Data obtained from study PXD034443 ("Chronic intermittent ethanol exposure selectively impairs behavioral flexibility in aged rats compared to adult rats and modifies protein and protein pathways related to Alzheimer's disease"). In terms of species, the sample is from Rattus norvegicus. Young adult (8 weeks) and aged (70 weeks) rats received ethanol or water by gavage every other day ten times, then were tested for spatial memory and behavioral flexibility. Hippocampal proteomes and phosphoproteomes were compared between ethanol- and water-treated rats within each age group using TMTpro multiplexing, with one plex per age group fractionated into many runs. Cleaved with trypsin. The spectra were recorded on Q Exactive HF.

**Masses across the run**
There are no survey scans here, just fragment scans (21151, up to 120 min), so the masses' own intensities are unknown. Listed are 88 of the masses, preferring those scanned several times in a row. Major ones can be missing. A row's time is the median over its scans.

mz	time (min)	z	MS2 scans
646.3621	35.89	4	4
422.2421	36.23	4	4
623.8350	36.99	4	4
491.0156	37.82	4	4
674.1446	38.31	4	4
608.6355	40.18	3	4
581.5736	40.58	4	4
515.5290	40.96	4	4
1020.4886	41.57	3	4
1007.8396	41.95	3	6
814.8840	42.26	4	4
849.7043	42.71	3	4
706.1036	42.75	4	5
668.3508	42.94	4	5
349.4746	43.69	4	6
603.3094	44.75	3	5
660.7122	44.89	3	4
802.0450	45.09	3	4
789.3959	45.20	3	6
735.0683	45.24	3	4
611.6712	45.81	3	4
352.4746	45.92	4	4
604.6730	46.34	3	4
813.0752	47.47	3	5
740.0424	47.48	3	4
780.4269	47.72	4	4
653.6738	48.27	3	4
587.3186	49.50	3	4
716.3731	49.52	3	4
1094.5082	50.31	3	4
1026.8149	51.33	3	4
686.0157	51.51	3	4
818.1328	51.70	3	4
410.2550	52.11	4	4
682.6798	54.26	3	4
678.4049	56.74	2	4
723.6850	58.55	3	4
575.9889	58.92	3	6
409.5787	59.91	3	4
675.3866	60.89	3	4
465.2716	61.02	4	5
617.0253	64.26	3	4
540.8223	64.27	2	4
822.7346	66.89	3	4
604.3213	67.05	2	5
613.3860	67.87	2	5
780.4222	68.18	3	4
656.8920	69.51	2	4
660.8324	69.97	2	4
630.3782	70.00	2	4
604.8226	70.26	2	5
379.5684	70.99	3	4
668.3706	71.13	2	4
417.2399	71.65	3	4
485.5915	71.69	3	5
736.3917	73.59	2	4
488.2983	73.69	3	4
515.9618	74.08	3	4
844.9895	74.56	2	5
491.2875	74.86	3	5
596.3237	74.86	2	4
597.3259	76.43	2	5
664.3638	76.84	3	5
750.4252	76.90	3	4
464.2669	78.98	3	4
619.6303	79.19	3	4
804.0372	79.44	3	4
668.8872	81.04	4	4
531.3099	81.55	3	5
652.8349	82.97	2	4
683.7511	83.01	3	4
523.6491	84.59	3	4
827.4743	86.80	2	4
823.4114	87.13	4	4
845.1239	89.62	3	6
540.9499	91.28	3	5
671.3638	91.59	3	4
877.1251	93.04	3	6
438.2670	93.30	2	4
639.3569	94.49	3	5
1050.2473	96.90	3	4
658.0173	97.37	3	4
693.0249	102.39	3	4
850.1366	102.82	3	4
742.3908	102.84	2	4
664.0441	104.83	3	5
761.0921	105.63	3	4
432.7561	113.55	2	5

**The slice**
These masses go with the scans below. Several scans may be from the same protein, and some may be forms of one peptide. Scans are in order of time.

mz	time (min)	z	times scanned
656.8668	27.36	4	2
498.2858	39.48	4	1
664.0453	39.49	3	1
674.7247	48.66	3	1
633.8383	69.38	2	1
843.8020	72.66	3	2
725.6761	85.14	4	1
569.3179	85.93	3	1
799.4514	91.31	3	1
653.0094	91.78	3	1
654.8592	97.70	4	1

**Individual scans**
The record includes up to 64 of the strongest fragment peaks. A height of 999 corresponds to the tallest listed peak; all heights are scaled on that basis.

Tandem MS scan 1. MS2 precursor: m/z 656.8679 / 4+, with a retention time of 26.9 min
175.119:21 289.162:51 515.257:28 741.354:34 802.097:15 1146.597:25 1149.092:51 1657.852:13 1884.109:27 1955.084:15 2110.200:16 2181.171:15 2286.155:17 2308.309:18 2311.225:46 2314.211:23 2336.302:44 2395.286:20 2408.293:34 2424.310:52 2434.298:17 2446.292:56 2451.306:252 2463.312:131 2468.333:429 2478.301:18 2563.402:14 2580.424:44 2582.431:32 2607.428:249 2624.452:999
Match: (tmtpro)-EK(tmtpro)TPPRPQGQRPEPENR
Est. probability: 90%
Ion assignments:
175.119 21 y(1)
289.162 51 y(2)
515.257 28 y(4)
741.354 34 y(6)
802.097 15 unknown
1146.597 25 unknown
1149.092 51 unknown
1657.852 13 y(14)
1884.109 27 b(11)
1955.084 15 unknown
2110.200 16 b(13)
2181.171 15 unknown
2286.155 17 unknown
2308.309 18 a(15)
2311.225 46 unknown
2314.211 23 unknown
2336.302 44 b(15)
2395.286 20 unknown
2408.293 34 unknown
2424.310 52 unknown
2434.298 17 unknown
2446.292 56 unknown
2451.306 252 unknown
2463.312 131 unknown
2468.333 429 unknown
2478.301 18 unknown
2563.402 14 unknown
2580.424 44 unknown
2582.431 32 unknown
2607.428 249 unknown
2624.452 999 parent

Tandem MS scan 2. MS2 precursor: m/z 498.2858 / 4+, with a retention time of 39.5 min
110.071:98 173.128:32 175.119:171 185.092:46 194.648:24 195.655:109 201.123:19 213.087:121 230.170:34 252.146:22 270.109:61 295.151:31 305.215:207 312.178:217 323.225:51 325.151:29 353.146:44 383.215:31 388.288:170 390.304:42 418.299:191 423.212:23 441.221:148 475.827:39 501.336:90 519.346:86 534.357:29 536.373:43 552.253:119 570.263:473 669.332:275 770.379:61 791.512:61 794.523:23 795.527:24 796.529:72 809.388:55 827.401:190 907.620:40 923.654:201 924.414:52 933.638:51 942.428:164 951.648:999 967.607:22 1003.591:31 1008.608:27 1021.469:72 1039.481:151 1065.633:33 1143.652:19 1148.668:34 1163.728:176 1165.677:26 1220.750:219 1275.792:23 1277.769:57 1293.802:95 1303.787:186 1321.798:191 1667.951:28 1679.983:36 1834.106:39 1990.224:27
Match: (tmtpro)-ITK(tmtpro)PDGTVEEHR
Est. probability: 99%
Ion assignments:
110.071 98 H immonium
173.128 32 int(TV-CO)
175.119 171 y(1)
185.092 46 int(PD-CO)
194.648 24 unknown
195.655 109 unknown
201.123 19 int(TV)
213.087 121 int(PD)
230.170 34 unknown
252.146 22 unknown
270.109 61 int(PDG)
295.151 31 y(2)-NH3
305.215 207 cleaved tag
312.178 217 y(2)
323.225 51 unknown
325.151 29 unknown
353.146 44 unknown
383.215 31 unknown
388.288 170 unknown
390.304 42 a(1)
418.299 191 b(1)
423.212 23 y(3)-H2O
441.221 148 y(3)
475.827 39 unknown
501.336 90 b(2)-H2O
519.346 86 b(2)
534.357 29 int(TK(tmtpro))
536.373 43 unknown
552.253 119 y(4)-H2O
570.263 473 y(4)
669.332 275 y(5)
770.379 61 y(6)
791.512 61 unknown
794.523 23 unknown
795.527 24 unknown
796.529 72 unknown
809.388 55 y(7)-H2O
827.401 190 y(7)
907.620 40 unknown
923.654 201 a(3)
924.414 52 y(8)-H2O
933.638 51 b(3)-H2O
942.428 164 y(8)
951.648 999 b(3)
967.607 22 unknown
1003.591 31 unknown
1008.608 27 unknown
1021.469 72 y(9)-H2O
1039.481 151 y(9)
1065.633 33 unknown
1143.652 19 unknown
1148.668 34 unknown
1163.728 176 b(5)
1165.677 26 unknown
1220.750 219 b(6)
1275.792 23 unknown
1277.769 57 unknown
1293.802 95 a(7)
1303.787 186 b(7)-H2O
1321.798 191 b(7)
1667.951 28 unknown
1679.983 36 unknown
1834.106 39 unknown
1990.224 27 unknown

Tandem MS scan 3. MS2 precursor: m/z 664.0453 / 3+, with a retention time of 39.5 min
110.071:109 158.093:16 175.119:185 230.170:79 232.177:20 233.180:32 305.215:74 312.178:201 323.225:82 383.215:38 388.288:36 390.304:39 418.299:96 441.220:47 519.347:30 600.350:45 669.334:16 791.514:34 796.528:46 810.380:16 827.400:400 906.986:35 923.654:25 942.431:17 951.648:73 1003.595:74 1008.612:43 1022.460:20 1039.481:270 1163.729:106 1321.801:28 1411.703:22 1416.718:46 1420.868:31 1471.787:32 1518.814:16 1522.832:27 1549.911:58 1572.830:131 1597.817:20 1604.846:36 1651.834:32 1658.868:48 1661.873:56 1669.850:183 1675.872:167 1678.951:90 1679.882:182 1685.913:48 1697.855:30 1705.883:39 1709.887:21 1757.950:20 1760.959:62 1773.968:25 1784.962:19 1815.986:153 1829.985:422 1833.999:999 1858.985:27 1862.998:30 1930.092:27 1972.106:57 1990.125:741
The same neutral mass as scan 2, at another charge and at about the same time. Shared peaks include scan 2's b(7), y(1), y(2), y(3), y(5), y(7), y(8) and y(9).
Match: (tmtpro)-ITK(tmtpro)PDGTVEEHR
Est. probability: 99%
Ion assignments:
110.071 109 H immonium
158.093 16 y(1)-NH3
175.119 185 y(1)
230.170 79 unknown
232.177 20 unknown
233.180 32 unknown
305.215 74 cleaved tag
312.178 201 y(2)
323.225 82 unknown
383.215 38 unknown
388.288 36 unknown
390.304 39 a(1)
418.299 96 b(1)
441.220 47 y(3)
519.347 30 b(2)
600.350 45 unknown
669.334 16 y(5)
791.514 34 unknown
796.528 46 unknown
810.380 16 y(7)-NH3
827.400 400 y(7)
906.986 35 unknown
923.654 25 a(3)
942.431 17 y(8)
951.648 73 b(3)
1003.595 74 unknown
1008.612 43 unknown
1022.460 20 y(9)-NH3
1039.481 270 y(9)
1163.729 106 b(5)
1321.801 28 b(7)
1411.703 22 unknown
1416.718 46 unknown
1420.868 31 b(8)
1471.787 32 y(10)
1518.814 16 unknown
1522.832 27 unknown
1549.911 58 b(9)
1572.830 131 y(11)
1597.817 20 unknown
1604.846 36 unknown
1651.834 32 unknown
1658.868 48 unknown
1661.873 56 unknown
1669.850 183 unknown
1675.872 167 unknown
1678.951 90 b(10)
1679.882 182 unknown
1685.913 48 unknown
1697.855 30 unknown
1705.883 39 unknown
1709.887 21 unknown
1757.950 20 unknown
1760.959 62 unknown
1773.968 25 unknown
1784.962 19 unknown
1815.986 153 unknown
1829.985 422 unknown
1833.999 999 unknown
1858.985 27 unknown
1862.998 30 unknown
1930.092 27 unknown
1972.106 57 unknown
1990.125 741 parent

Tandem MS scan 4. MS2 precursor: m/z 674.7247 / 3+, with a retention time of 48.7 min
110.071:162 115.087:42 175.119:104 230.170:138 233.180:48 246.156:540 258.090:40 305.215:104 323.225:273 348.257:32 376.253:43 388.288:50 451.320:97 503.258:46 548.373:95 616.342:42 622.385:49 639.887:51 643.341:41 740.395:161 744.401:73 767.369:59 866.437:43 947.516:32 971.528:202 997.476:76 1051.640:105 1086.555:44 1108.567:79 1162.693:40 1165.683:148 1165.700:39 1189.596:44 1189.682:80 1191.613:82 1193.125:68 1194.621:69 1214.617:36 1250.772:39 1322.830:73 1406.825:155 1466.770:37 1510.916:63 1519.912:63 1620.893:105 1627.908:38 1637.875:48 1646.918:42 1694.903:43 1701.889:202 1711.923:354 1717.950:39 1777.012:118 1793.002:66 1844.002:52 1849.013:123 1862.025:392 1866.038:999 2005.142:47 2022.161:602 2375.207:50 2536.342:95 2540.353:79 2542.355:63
Match: (tmtpro)-AK(tmtpro)QDNIQLAADAR
Est. probability: 99%
Ion assignments:
110.071 162 unknown
115.087 42 unknown
175.119 104 y(1)
230.170 138 unknown
233.180 48 unknown
246.156 540 y(2)
258.090 40 unknown
305.215 104 cleaved tag
323.225 273 unknown
348.257 32 a(1)
376.253 43 b(1)
388.288 50 unknown
451.320 97 unknown
503.258 46 y(5)
548.373 95 unknown
616.342 42 y(6)
622.385 49 unknown
639.887 51 b(6)²⁺
643.341 41 unknown
740.395 161 unknown
744.401 73 y(7)
767.369 59 unknown
866.437 43 unknown
947.516 32 unknown
971.528 202 y(9)
997.476 76 unknown
1051.640 105 b(4)
1086.555 44 y(10)
1108.567 79 unknown
1162.693 40 unknown
1165.683 148 b(5)
1165.700 39 unknown
1189.596 44 unknown
1189.682 80 unknown
1191.613 82 unknown
1193.125 68 unknown
1194.621 69 unknown
1214.617 36 y(11)
1250.772 39 unknown
1322.830 73 unknown
1406.825 155 b(7)
1466.770 37 unknown
1510.916 63 unknown
1519.912 63 b(8)
1620.893 105 unknown
1627.908 38 unknown
1637.875 48 unknown
1646.918 42 y(12)
1694.903 43 unknown
1701.889 202 unknown
1711.923 354 unknown
1717.950 39 unknown
1777.012 118 b(11)
1793.002 66 unknown
1844.002 52 unknown
1849.013 123 unknown
1862.025 392 unknown
1866.038 999 unknown
2005.142 47 unknown
2022.161 602 parent
2375.207 50 unknown
2536.342 95 unknown
2540.353 79 unknown
2542.355 63 unknown

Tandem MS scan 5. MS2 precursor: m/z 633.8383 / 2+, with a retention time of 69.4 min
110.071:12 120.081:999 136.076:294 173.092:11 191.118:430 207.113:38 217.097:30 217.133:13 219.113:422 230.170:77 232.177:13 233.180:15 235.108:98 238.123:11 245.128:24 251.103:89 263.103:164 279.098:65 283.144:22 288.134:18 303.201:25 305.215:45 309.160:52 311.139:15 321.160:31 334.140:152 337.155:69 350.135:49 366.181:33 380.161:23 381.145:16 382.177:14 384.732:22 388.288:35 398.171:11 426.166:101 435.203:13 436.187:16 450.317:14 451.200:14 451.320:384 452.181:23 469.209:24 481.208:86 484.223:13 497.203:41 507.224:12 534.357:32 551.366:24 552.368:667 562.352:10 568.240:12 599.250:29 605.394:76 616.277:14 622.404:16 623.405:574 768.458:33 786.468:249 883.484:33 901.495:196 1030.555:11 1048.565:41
Match: FAFDYATK(tmtpro)
Est. probability: 99%
Ion assignments:
110.071 12 unknown
120.081 999 F immonium
136.076 294 Y immonium
173.092 11 int(AT)
191.118 430 a(2)
207.113 38 int(YA-CO)
217.097 30 unknown
217.133 13 unknown
219.113 422 b(2)
230.170 77 unknown
232.177 13 unknown
233.180 15 unknown
235.108 98 int(YA)
238.123 11 unknown
245.128 24 unknown
251.103 89 int(DY-CO)
263.103 164 int(FD)
279.098 65 int(DY)
283.144 22 unknown
288.134 18 unknown
303.201 25 unknown
305.215 45 cleaved tag
309.160 52 unknown
311.139 15 unknown
321.160 31 unknown
334.140 152 int(AFD)
337.155 69 unknown
350.135 49 int(DYA)
366.181 33 b(3)
380.161 23 unknown
381.145 16 unknown
382.177 14 unknown
384.732 22 y(4)-H2O²⁺
388.288 35 unknown
398.171 11 unknown
426.166 101 int(FDY)
435.203 13 unknown
436.187 16 unknown
450.317 14 unknown
451.200 14 unknown
451.320 384 y(1)
452.181 23 unknown
469.209 24 unknown
481.208 86 b(4)
484.223 13 unknown
497.203 41 int(AFDY)
507.224 12 unknown
534.357 32 y(2)-H2O
551.366 24 unknown
552.368 667 y(2)
562.352 10 unknown
568.240 12 unknown
599.250 29 unknown
605.394 76 y(3)-H2O
616.277 14 unknown
622.404 16 unknown
623.405 574 y(3)
768.458 33 y(4)-H2O
786.468 249 y(4)
883.484 33 y(5)-H2O
901.495 196 y(5)
1030.555 11 y(6)-H2O
1048.565 41 y(6)

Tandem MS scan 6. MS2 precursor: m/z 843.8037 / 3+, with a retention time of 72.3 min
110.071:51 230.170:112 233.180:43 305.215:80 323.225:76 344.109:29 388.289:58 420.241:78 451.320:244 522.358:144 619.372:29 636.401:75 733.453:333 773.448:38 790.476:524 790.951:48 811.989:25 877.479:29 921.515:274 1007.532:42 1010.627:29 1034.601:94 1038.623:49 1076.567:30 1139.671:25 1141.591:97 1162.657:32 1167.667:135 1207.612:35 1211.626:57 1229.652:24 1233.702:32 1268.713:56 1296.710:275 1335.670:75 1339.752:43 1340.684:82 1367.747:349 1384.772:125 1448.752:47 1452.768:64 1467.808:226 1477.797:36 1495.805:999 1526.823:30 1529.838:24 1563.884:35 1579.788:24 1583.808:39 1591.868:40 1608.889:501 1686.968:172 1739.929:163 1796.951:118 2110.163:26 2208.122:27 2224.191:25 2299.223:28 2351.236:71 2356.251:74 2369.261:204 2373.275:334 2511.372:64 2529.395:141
Match: (tmtpro)-DK(tmtpro)WEEAQLMGPNAK(tmtpro)
Est. probability: 99%
Ion assignments:
110.071 51 unknown
230.170 112 unknown
233.180 43 unknown
305.215 80 cleaved tag
323.225 76 unknown
344.109 29 unknown
388.289 58 unknown
420.241 78 b(1)
451.320 244 y(1)
522.358 144 y(2)
619.372 29 y(3)-NH3
636.401 75 y(3)
733.453 333 y(4)
773.448 38 y(5)-NH3
790.476 524 y(5)
790.951 48 unknown
811.989 25 unknown
877.479 29 int(K(tmtpro)WEE)
921.515 274 y(6)
1007.532 42 unknown
1010.627 29 a(3)
1034.601 94 y(7)
1038.623 49 b(3)
1076.567 30 unknown
1139.671 25 a(4)
1141.591 97 unknown
1162.657 32 y(8)
1167.667 135 b(4)
1207.612 35 unknown
1211.626 57 unknown
1229.652 24 unknown
1233.702 32 y(9)
1268.713 56 a(5)
1296.710 275 b(5)
1335.670 75 unknown
1339.752 43 a(6)
1340.684 82 unknown
1367.747 349 b(6)
1384.772 125 unknown
1448.752 47 unknown
1452.768 64 unknown
1467.808 226 a(7)
1477.797 36 b(7)-H2O
1495.805 999 b(7)
1526.823 30 unknown
1529.838 24 unknown
1563.884 35 unknown
1579.788 24 unknown
1583.808 39 unknown
1591.868 40 b(8)-NH3
1608.889 501 b(8)
1686.968 172 unknown
1739.929 163 b(9)
1796.951 118 b(10)
2110.163 26 y(13)
2208.122 27 unknown
2224.191 25 unknown
2299.223 28 unknown
2351.236 71 unknown
2356.251 74 unknown
2369.261 204 unknown
2373.275 334 unknown
2511.372 64 unknown
2529.395 141 parent

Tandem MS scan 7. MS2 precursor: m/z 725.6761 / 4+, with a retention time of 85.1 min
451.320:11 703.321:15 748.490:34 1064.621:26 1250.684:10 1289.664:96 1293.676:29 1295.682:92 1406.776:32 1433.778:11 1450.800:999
Match: (tmtpro)-TITLEVEPSDTIENVK(tmtpro)AK(tmtpro)
Est. probability: 60%
Ion assignments:
451.320 11 y(1)
703.321 15 unknown
748.490 34 unknown
1064.621 26 unknown
1250.684 10 unknown
1289.664 96 unknown
1293.676 29 unknown
1295.682 92 unknown
1406.776 32 unknown
1433.778 11 unknown
1450.800 999 unknown

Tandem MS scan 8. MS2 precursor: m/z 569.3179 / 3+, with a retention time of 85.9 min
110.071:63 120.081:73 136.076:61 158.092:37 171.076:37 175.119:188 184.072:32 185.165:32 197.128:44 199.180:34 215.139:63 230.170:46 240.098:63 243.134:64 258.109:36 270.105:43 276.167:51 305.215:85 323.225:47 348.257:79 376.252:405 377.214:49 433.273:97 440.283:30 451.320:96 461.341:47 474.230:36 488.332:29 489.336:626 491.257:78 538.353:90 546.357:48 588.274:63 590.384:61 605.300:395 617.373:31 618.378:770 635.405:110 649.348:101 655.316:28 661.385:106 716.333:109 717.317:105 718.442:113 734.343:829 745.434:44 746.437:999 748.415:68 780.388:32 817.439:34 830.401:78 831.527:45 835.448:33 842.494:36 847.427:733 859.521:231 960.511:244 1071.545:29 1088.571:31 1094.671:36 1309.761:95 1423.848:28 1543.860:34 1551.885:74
Match: (tmtpro)-ALEQLLENNTTR
Est. probability: 99%
Ion assignments:
110.071 63 unknown
120.081 73 unknown
136.076 61 unknown
158.092 37 y(1)-NH3
171.076 37 unknown
175.119 188 y(1)
184.072 32 unknown
185.165 32 unknown
197.128 44 unknown
199.180 34 unknown
215.139 63 int(LE-CO)
230.170 46 unknown
240.098 63 int(EQ-H2O)
243.134 64 int(LE)
258.109 36 int(EQ)
270.105 43 unknown
276.167 51 y(2)
305.215 85 cleaved tag
323.225 47 unknown
348.257 79 a(1)
376.252 405 b(1)
377.214 49 y(3)
433.273 97 unknown
440.283 30 unknown
451.320 96 unknown
461.341 47 a(2)
474.230 36 y(4)-NH3
488.332 29 unknown
489.336 626 b(2)
491.257 78 y(4)
538.353 90 unknown
546.357 48 unknown
588.274 63 y(5)-NH3
590.384 61 a(3)
605.300 395 y(5)
617.373 31 unknown
618.378 770 b(3)
635.405 110 unknown
649.348 101 unknown
655.316 28 unknown
661.385 106 unknown
716.333 109 y(6)-H2O
717.317 105 y(6)-NH3
718.442 113 a(4)
734.343 829 y(6)
745.434 44 unknown
746.437 999 b(4)
748.415 68 unknown
780.388 32 unknown
817.439 34 unknown
830.401 78 y(7)-NH3
831.527 45 a(5)
835.448 33 unknown
842.494 36 b(5)-NH3
847.427 733 y(7)
859.521 231 b(5)
960.511 244 y(8)
1071.545 29 y(9)-NH3
1088.571 31 y(9)
1094.671 36 unknown
1309.761 95 unknown
1423.848 28 unknown
1543.860 34 unknown
1551.885 74 unknown

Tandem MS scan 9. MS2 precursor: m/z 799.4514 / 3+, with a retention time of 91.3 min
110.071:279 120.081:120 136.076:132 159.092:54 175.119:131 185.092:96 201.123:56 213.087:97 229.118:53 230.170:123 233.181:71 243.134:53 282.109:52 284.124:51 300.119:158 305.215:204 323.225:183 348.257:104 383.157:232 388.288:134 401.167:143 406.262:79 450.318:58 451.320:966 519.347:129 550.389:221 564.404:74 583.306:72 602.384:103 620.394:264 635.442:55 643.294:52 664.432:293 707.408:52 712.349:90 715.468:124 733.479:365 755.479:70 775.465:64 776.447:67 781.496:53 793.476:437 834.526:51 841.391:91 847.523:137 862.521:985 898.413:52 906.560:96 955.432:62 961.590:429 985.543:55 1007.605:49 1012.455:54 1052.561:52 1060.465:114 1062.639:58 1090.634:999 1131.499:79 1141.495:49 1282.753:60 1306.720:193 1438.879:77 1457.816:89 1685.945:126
Match: (tmtpro)-TITLEVEPSDTIENVK(tmtpro)
Est. probability: 99%
Ion assignments:
110.071 279 unknown
120.081 120 unknown
136.076 132 unknown
159.092 54 unknown
175.119 131 unknown
185.092 96 int(PS)
201.123 56 int(EV-CO)
213.087 97 unknown
229.118 53 int(EV)
230.170 123 unknown
233.181 71 unknown
243.134 53 int(LE)
282.109 52 int(PSD-H2O)
284.124 51 unknown
300.119 158 int(PSD)
305.215 204 cleaved tag
323.225 183 unknown
348.257 104 unknown
383.157 232 unknown
388.288 134 unknown
401.167 143 int(PSDT)
406.262 79 b(1)
450.318 58 unknown
451.320 966 y(1)
519.347 129 b(2)
550.389 221 y(2)
564.404 74 unknown
583.306 72 unknown
602.384 103 b(3)-H2O
620.394 264 b(3)
635.442 55 unknown
643.294 52 int(PSDTIE)
664.432 293 y(3)
707.408 52 unknown
712.349 90 unknown
715.468 124 b(4)-H2O
733.479 365 b(4)
755.479 70 unknown
775.465 64 y(4)-H2O
776.447 67 y(4)-NH3
781.496 53 unknown
793.476 437 y(4)
834.526 51 a(5)
841.391 91 unknown
847.523 137 unknown
862.521 985 b(5)
898.413 52 unknown
906.560 96 y(5)
955.432 62 unknown
961.590 429 b(6)
985.543 55 unknown
1007.605 49 y(6)
1012.455 54 unknown
1052.561 52 unknown
1060.465 114 unknown
1062.639 58 a(7)
1090.634 999 b(7)
1131.499 79 unknown
1141.495 49 unknown
1282.753 60 unknown
1306.720 193 y(9)
1438.879 77 unknown
1457.816 89 unknown
1685.945 126 unknown

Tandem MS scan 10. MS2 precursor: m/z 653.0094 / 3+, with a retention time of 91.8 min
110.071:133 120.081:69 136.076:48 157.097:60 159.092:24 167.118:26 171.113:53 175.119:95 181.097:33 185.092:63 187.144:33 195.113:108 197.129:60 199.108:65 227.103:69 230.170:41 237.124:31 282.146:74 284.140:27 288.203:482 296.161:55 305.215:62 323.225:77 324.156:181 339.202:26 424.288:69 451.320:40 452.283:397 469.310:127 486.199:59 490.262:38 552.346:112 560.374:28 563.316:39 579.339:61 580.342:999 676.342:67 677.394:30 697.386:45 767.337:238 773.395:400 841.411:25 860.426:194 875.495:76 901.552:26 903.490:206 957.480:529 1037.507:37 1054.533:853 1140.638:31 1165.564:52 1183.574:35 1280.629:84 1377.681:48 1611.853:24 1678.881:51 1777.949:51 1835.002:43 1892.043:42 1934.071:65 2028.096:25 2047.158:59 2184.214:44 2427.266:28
Match: (tmtpro)-FQPPEPPSPWSDIR
Est. probability: 99%
Ion assignments:
110.071 133 unknown
120.081 69 F immonium
136.076 48 unknown
157.097 60 int(PS-CO)
159.092 24 W immonium
167.118 26 int(PP-CO)
171.113 53 unknown
175.119 95 y(1)
181.097 33 unknown
185.092 63 int(PS)
187.144 33 unknown
195.113 108 int(PP)
197.129 60 unknown
199.108 65 int(PE-CO)
227.103 69 int(PE)
230.170 41 unknown
237.124 31 y(4)-NH3²⁺
282.146 74 int(PPS)
284.140 27 int(PW)
288.203 482 y(2)
296.161 55 unknown
305.215 62 cleaved tag
323.225 77 unknown
324.156 181 int(PPE)
339.202 26 unknown
424.288 69 a(1)
451.320 40 unknown
452.283 397 b(1)
469.310 127 unknown
486.199 59 int(PWSD)
490.262 38 y(4)
552.346 112 a(2)
560.374 28 unknown
563.316 39 b(2)-NH3
579.339 61 unknown
580.342 999 b(2)
676.342 67 y(5)
677.394 30 b(3)
697.386 45 unknown
767.337 238 unknown
773.395 400 y(6)
841.411 25 unknown
860.426 194 y(7)
875.495 76 a(5)
901.552 26 unknown
903.490 206 b(5)
957.480 529 y(8)
1037.507 37 y(9)-NH3
1054.533 853 y(9)
1140.638 31 unknown
1165.564 52 y(10)-H2O
1183.574 35 y(10)
1280.629 84 y(11)
1377.681 48 y(12)
1611.853 24 unknown
1678.881 51 unknown
1777.949 51 unknown
1835.002 43 unknown
1892.043 42 unknown
1934.071 65 unknown
2028.096 25 unknown
2047.158 59 unknown
2184.214 44 unknown
2427.266 28 unknown

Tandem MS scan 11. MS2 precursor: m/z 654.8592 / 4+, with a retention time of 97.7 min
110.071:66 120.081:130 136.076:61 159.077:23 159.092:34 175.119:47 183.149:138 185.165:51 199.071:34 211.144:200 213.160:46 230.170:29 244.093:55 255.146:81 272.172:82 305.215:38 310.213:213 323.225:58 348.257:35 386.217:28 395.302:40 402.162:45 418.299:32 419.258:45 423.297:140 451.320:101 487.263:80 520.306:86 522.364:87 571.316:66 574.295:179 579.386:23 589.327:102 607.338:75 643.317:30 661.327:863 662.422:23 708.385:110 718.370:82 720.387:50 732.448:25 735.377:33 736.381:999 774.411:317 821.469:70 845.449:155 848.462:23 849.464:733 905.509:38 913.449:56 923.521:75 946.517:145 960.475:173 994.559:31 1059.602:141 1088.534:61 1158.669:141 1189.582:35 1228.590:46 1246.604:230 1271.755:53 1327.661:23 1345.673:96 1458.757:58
Match: (tmtpro)-NTSEIPLVLVGTQDAISSTNPR
Est. probability: 99%
Ion assignments:
110.071 66 unknown
120.081 130 unknown
136.076 61 unknown
159.077 23 int(GT)
159.092 34 unknown
175.119 47 y(1)
183.149 138 int(IP-CO)
185.165 51 int(LV-CO)
199.071 34 unknown
211.144 200 int(IP)
213.160 46 int(LV)
230.170 29 unknown
244.093 55 int(QD)
255.146 81 y(2)-NH3
272.172 82 y(2)
305.215 38 cleaved tag
310.213 213 int(PLV)
323.225 58 unknown
348.257 35 unknown
386.217 28 y(3)
395.302 40 unknown
402.162 45 int(GTQD)
418.299 32 unknown
419.258 45 b(1)
423.297 140 int(IPLV)
451.320 101 unknown
487.263 80 y(4)
520.306 86 b(2)
522.364 87 int(PLVLV)
571.316 66 unknown
574.295 179 y(5)
579.386 23 int(PLVLVG)
589.327 102 b(3)-H2O
607.338 75 b(3)
643.317 30 y(6)-H2O
661.327 863 y(6)
662.422 23 unknown
708.385 110 a(4)
718.370 82 b(4)-H2O
720.387 50 unknown
732.448 25 unknown
735.377 33 unknown
736.381 999 b(4)
774.411 317 y(7)
821.469 70 a(5)
845.449 155 y(8)
848.462 23 unknown
849.464 733 b(5)
905.509 38 unknown
913.449 56 unknown
923.521 75 unknown
946.517 145 b(6)
960.475 173 y(9)
994.559 31 unknown
1059.602 141 b(7)
1088.534 61 y(10)
1158.669 141 b(8)
1189.582 35 y(11)
1228.590 46 y(12)-H2O
1246.604 230 y(12)
1271.755 53 b(9)
1327.661 23 y(13)-H2O
1345.673 96 y(13)
1458.757 58 y(14)

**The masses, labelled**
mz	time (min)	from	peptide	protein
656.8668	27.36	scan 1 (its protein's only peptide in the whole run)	(tmtpro)-EK(tmtpro)TPPRPQGQRPEPENR	Rnf185 (rests on one peptide)
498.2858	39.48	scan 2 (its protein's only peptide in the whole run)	(tmtpro)-ITK(tmtpro)PDGTVEEHR	Hax1 (rests on one peptide)
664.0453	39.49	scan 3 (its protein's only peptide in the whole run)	(tmtpro)-ITK(tmtpro)PDGTVEEHR	Hax1 (rests on one peptide)
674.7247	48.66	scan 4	(tmtpro)-AK(tmtpro)QDNIQLAADAR	Ccdc88c
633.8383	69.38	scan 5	FAFDYATK(tmtpro)	Idh3B
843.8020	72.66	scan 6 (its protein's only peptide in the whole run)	(tmtpro)-DK(tmtpro)WEEAQLMGPNAK(tmtpro)	Adgrb1 (rests on one peptide)
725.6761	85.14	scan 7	(tmtpro)-TITLEVEPSDTIENVK(tmtpro)AK(tmtpro) (uncertain)	Uba52 (or a close relative), if the peptide is right
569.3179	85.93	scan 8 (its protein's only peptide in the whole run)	(tmtpro)-ALEQLLENNTTR	Zfyve1 (rests on one peptide)
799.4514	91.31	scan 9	(tmtpro)-TITLEVEPSDTIENVK(tmtpro)	Uba52 (or a close relative)
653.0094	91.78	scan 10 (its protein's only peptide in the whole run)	(tmtpro)-FQPPEPPSPWSDIR	Nlgn1 (rests on one peptide)
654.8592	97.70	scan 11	(tmtpro)-NTSEIPLVLVGTQDAISSTNPR	Agap1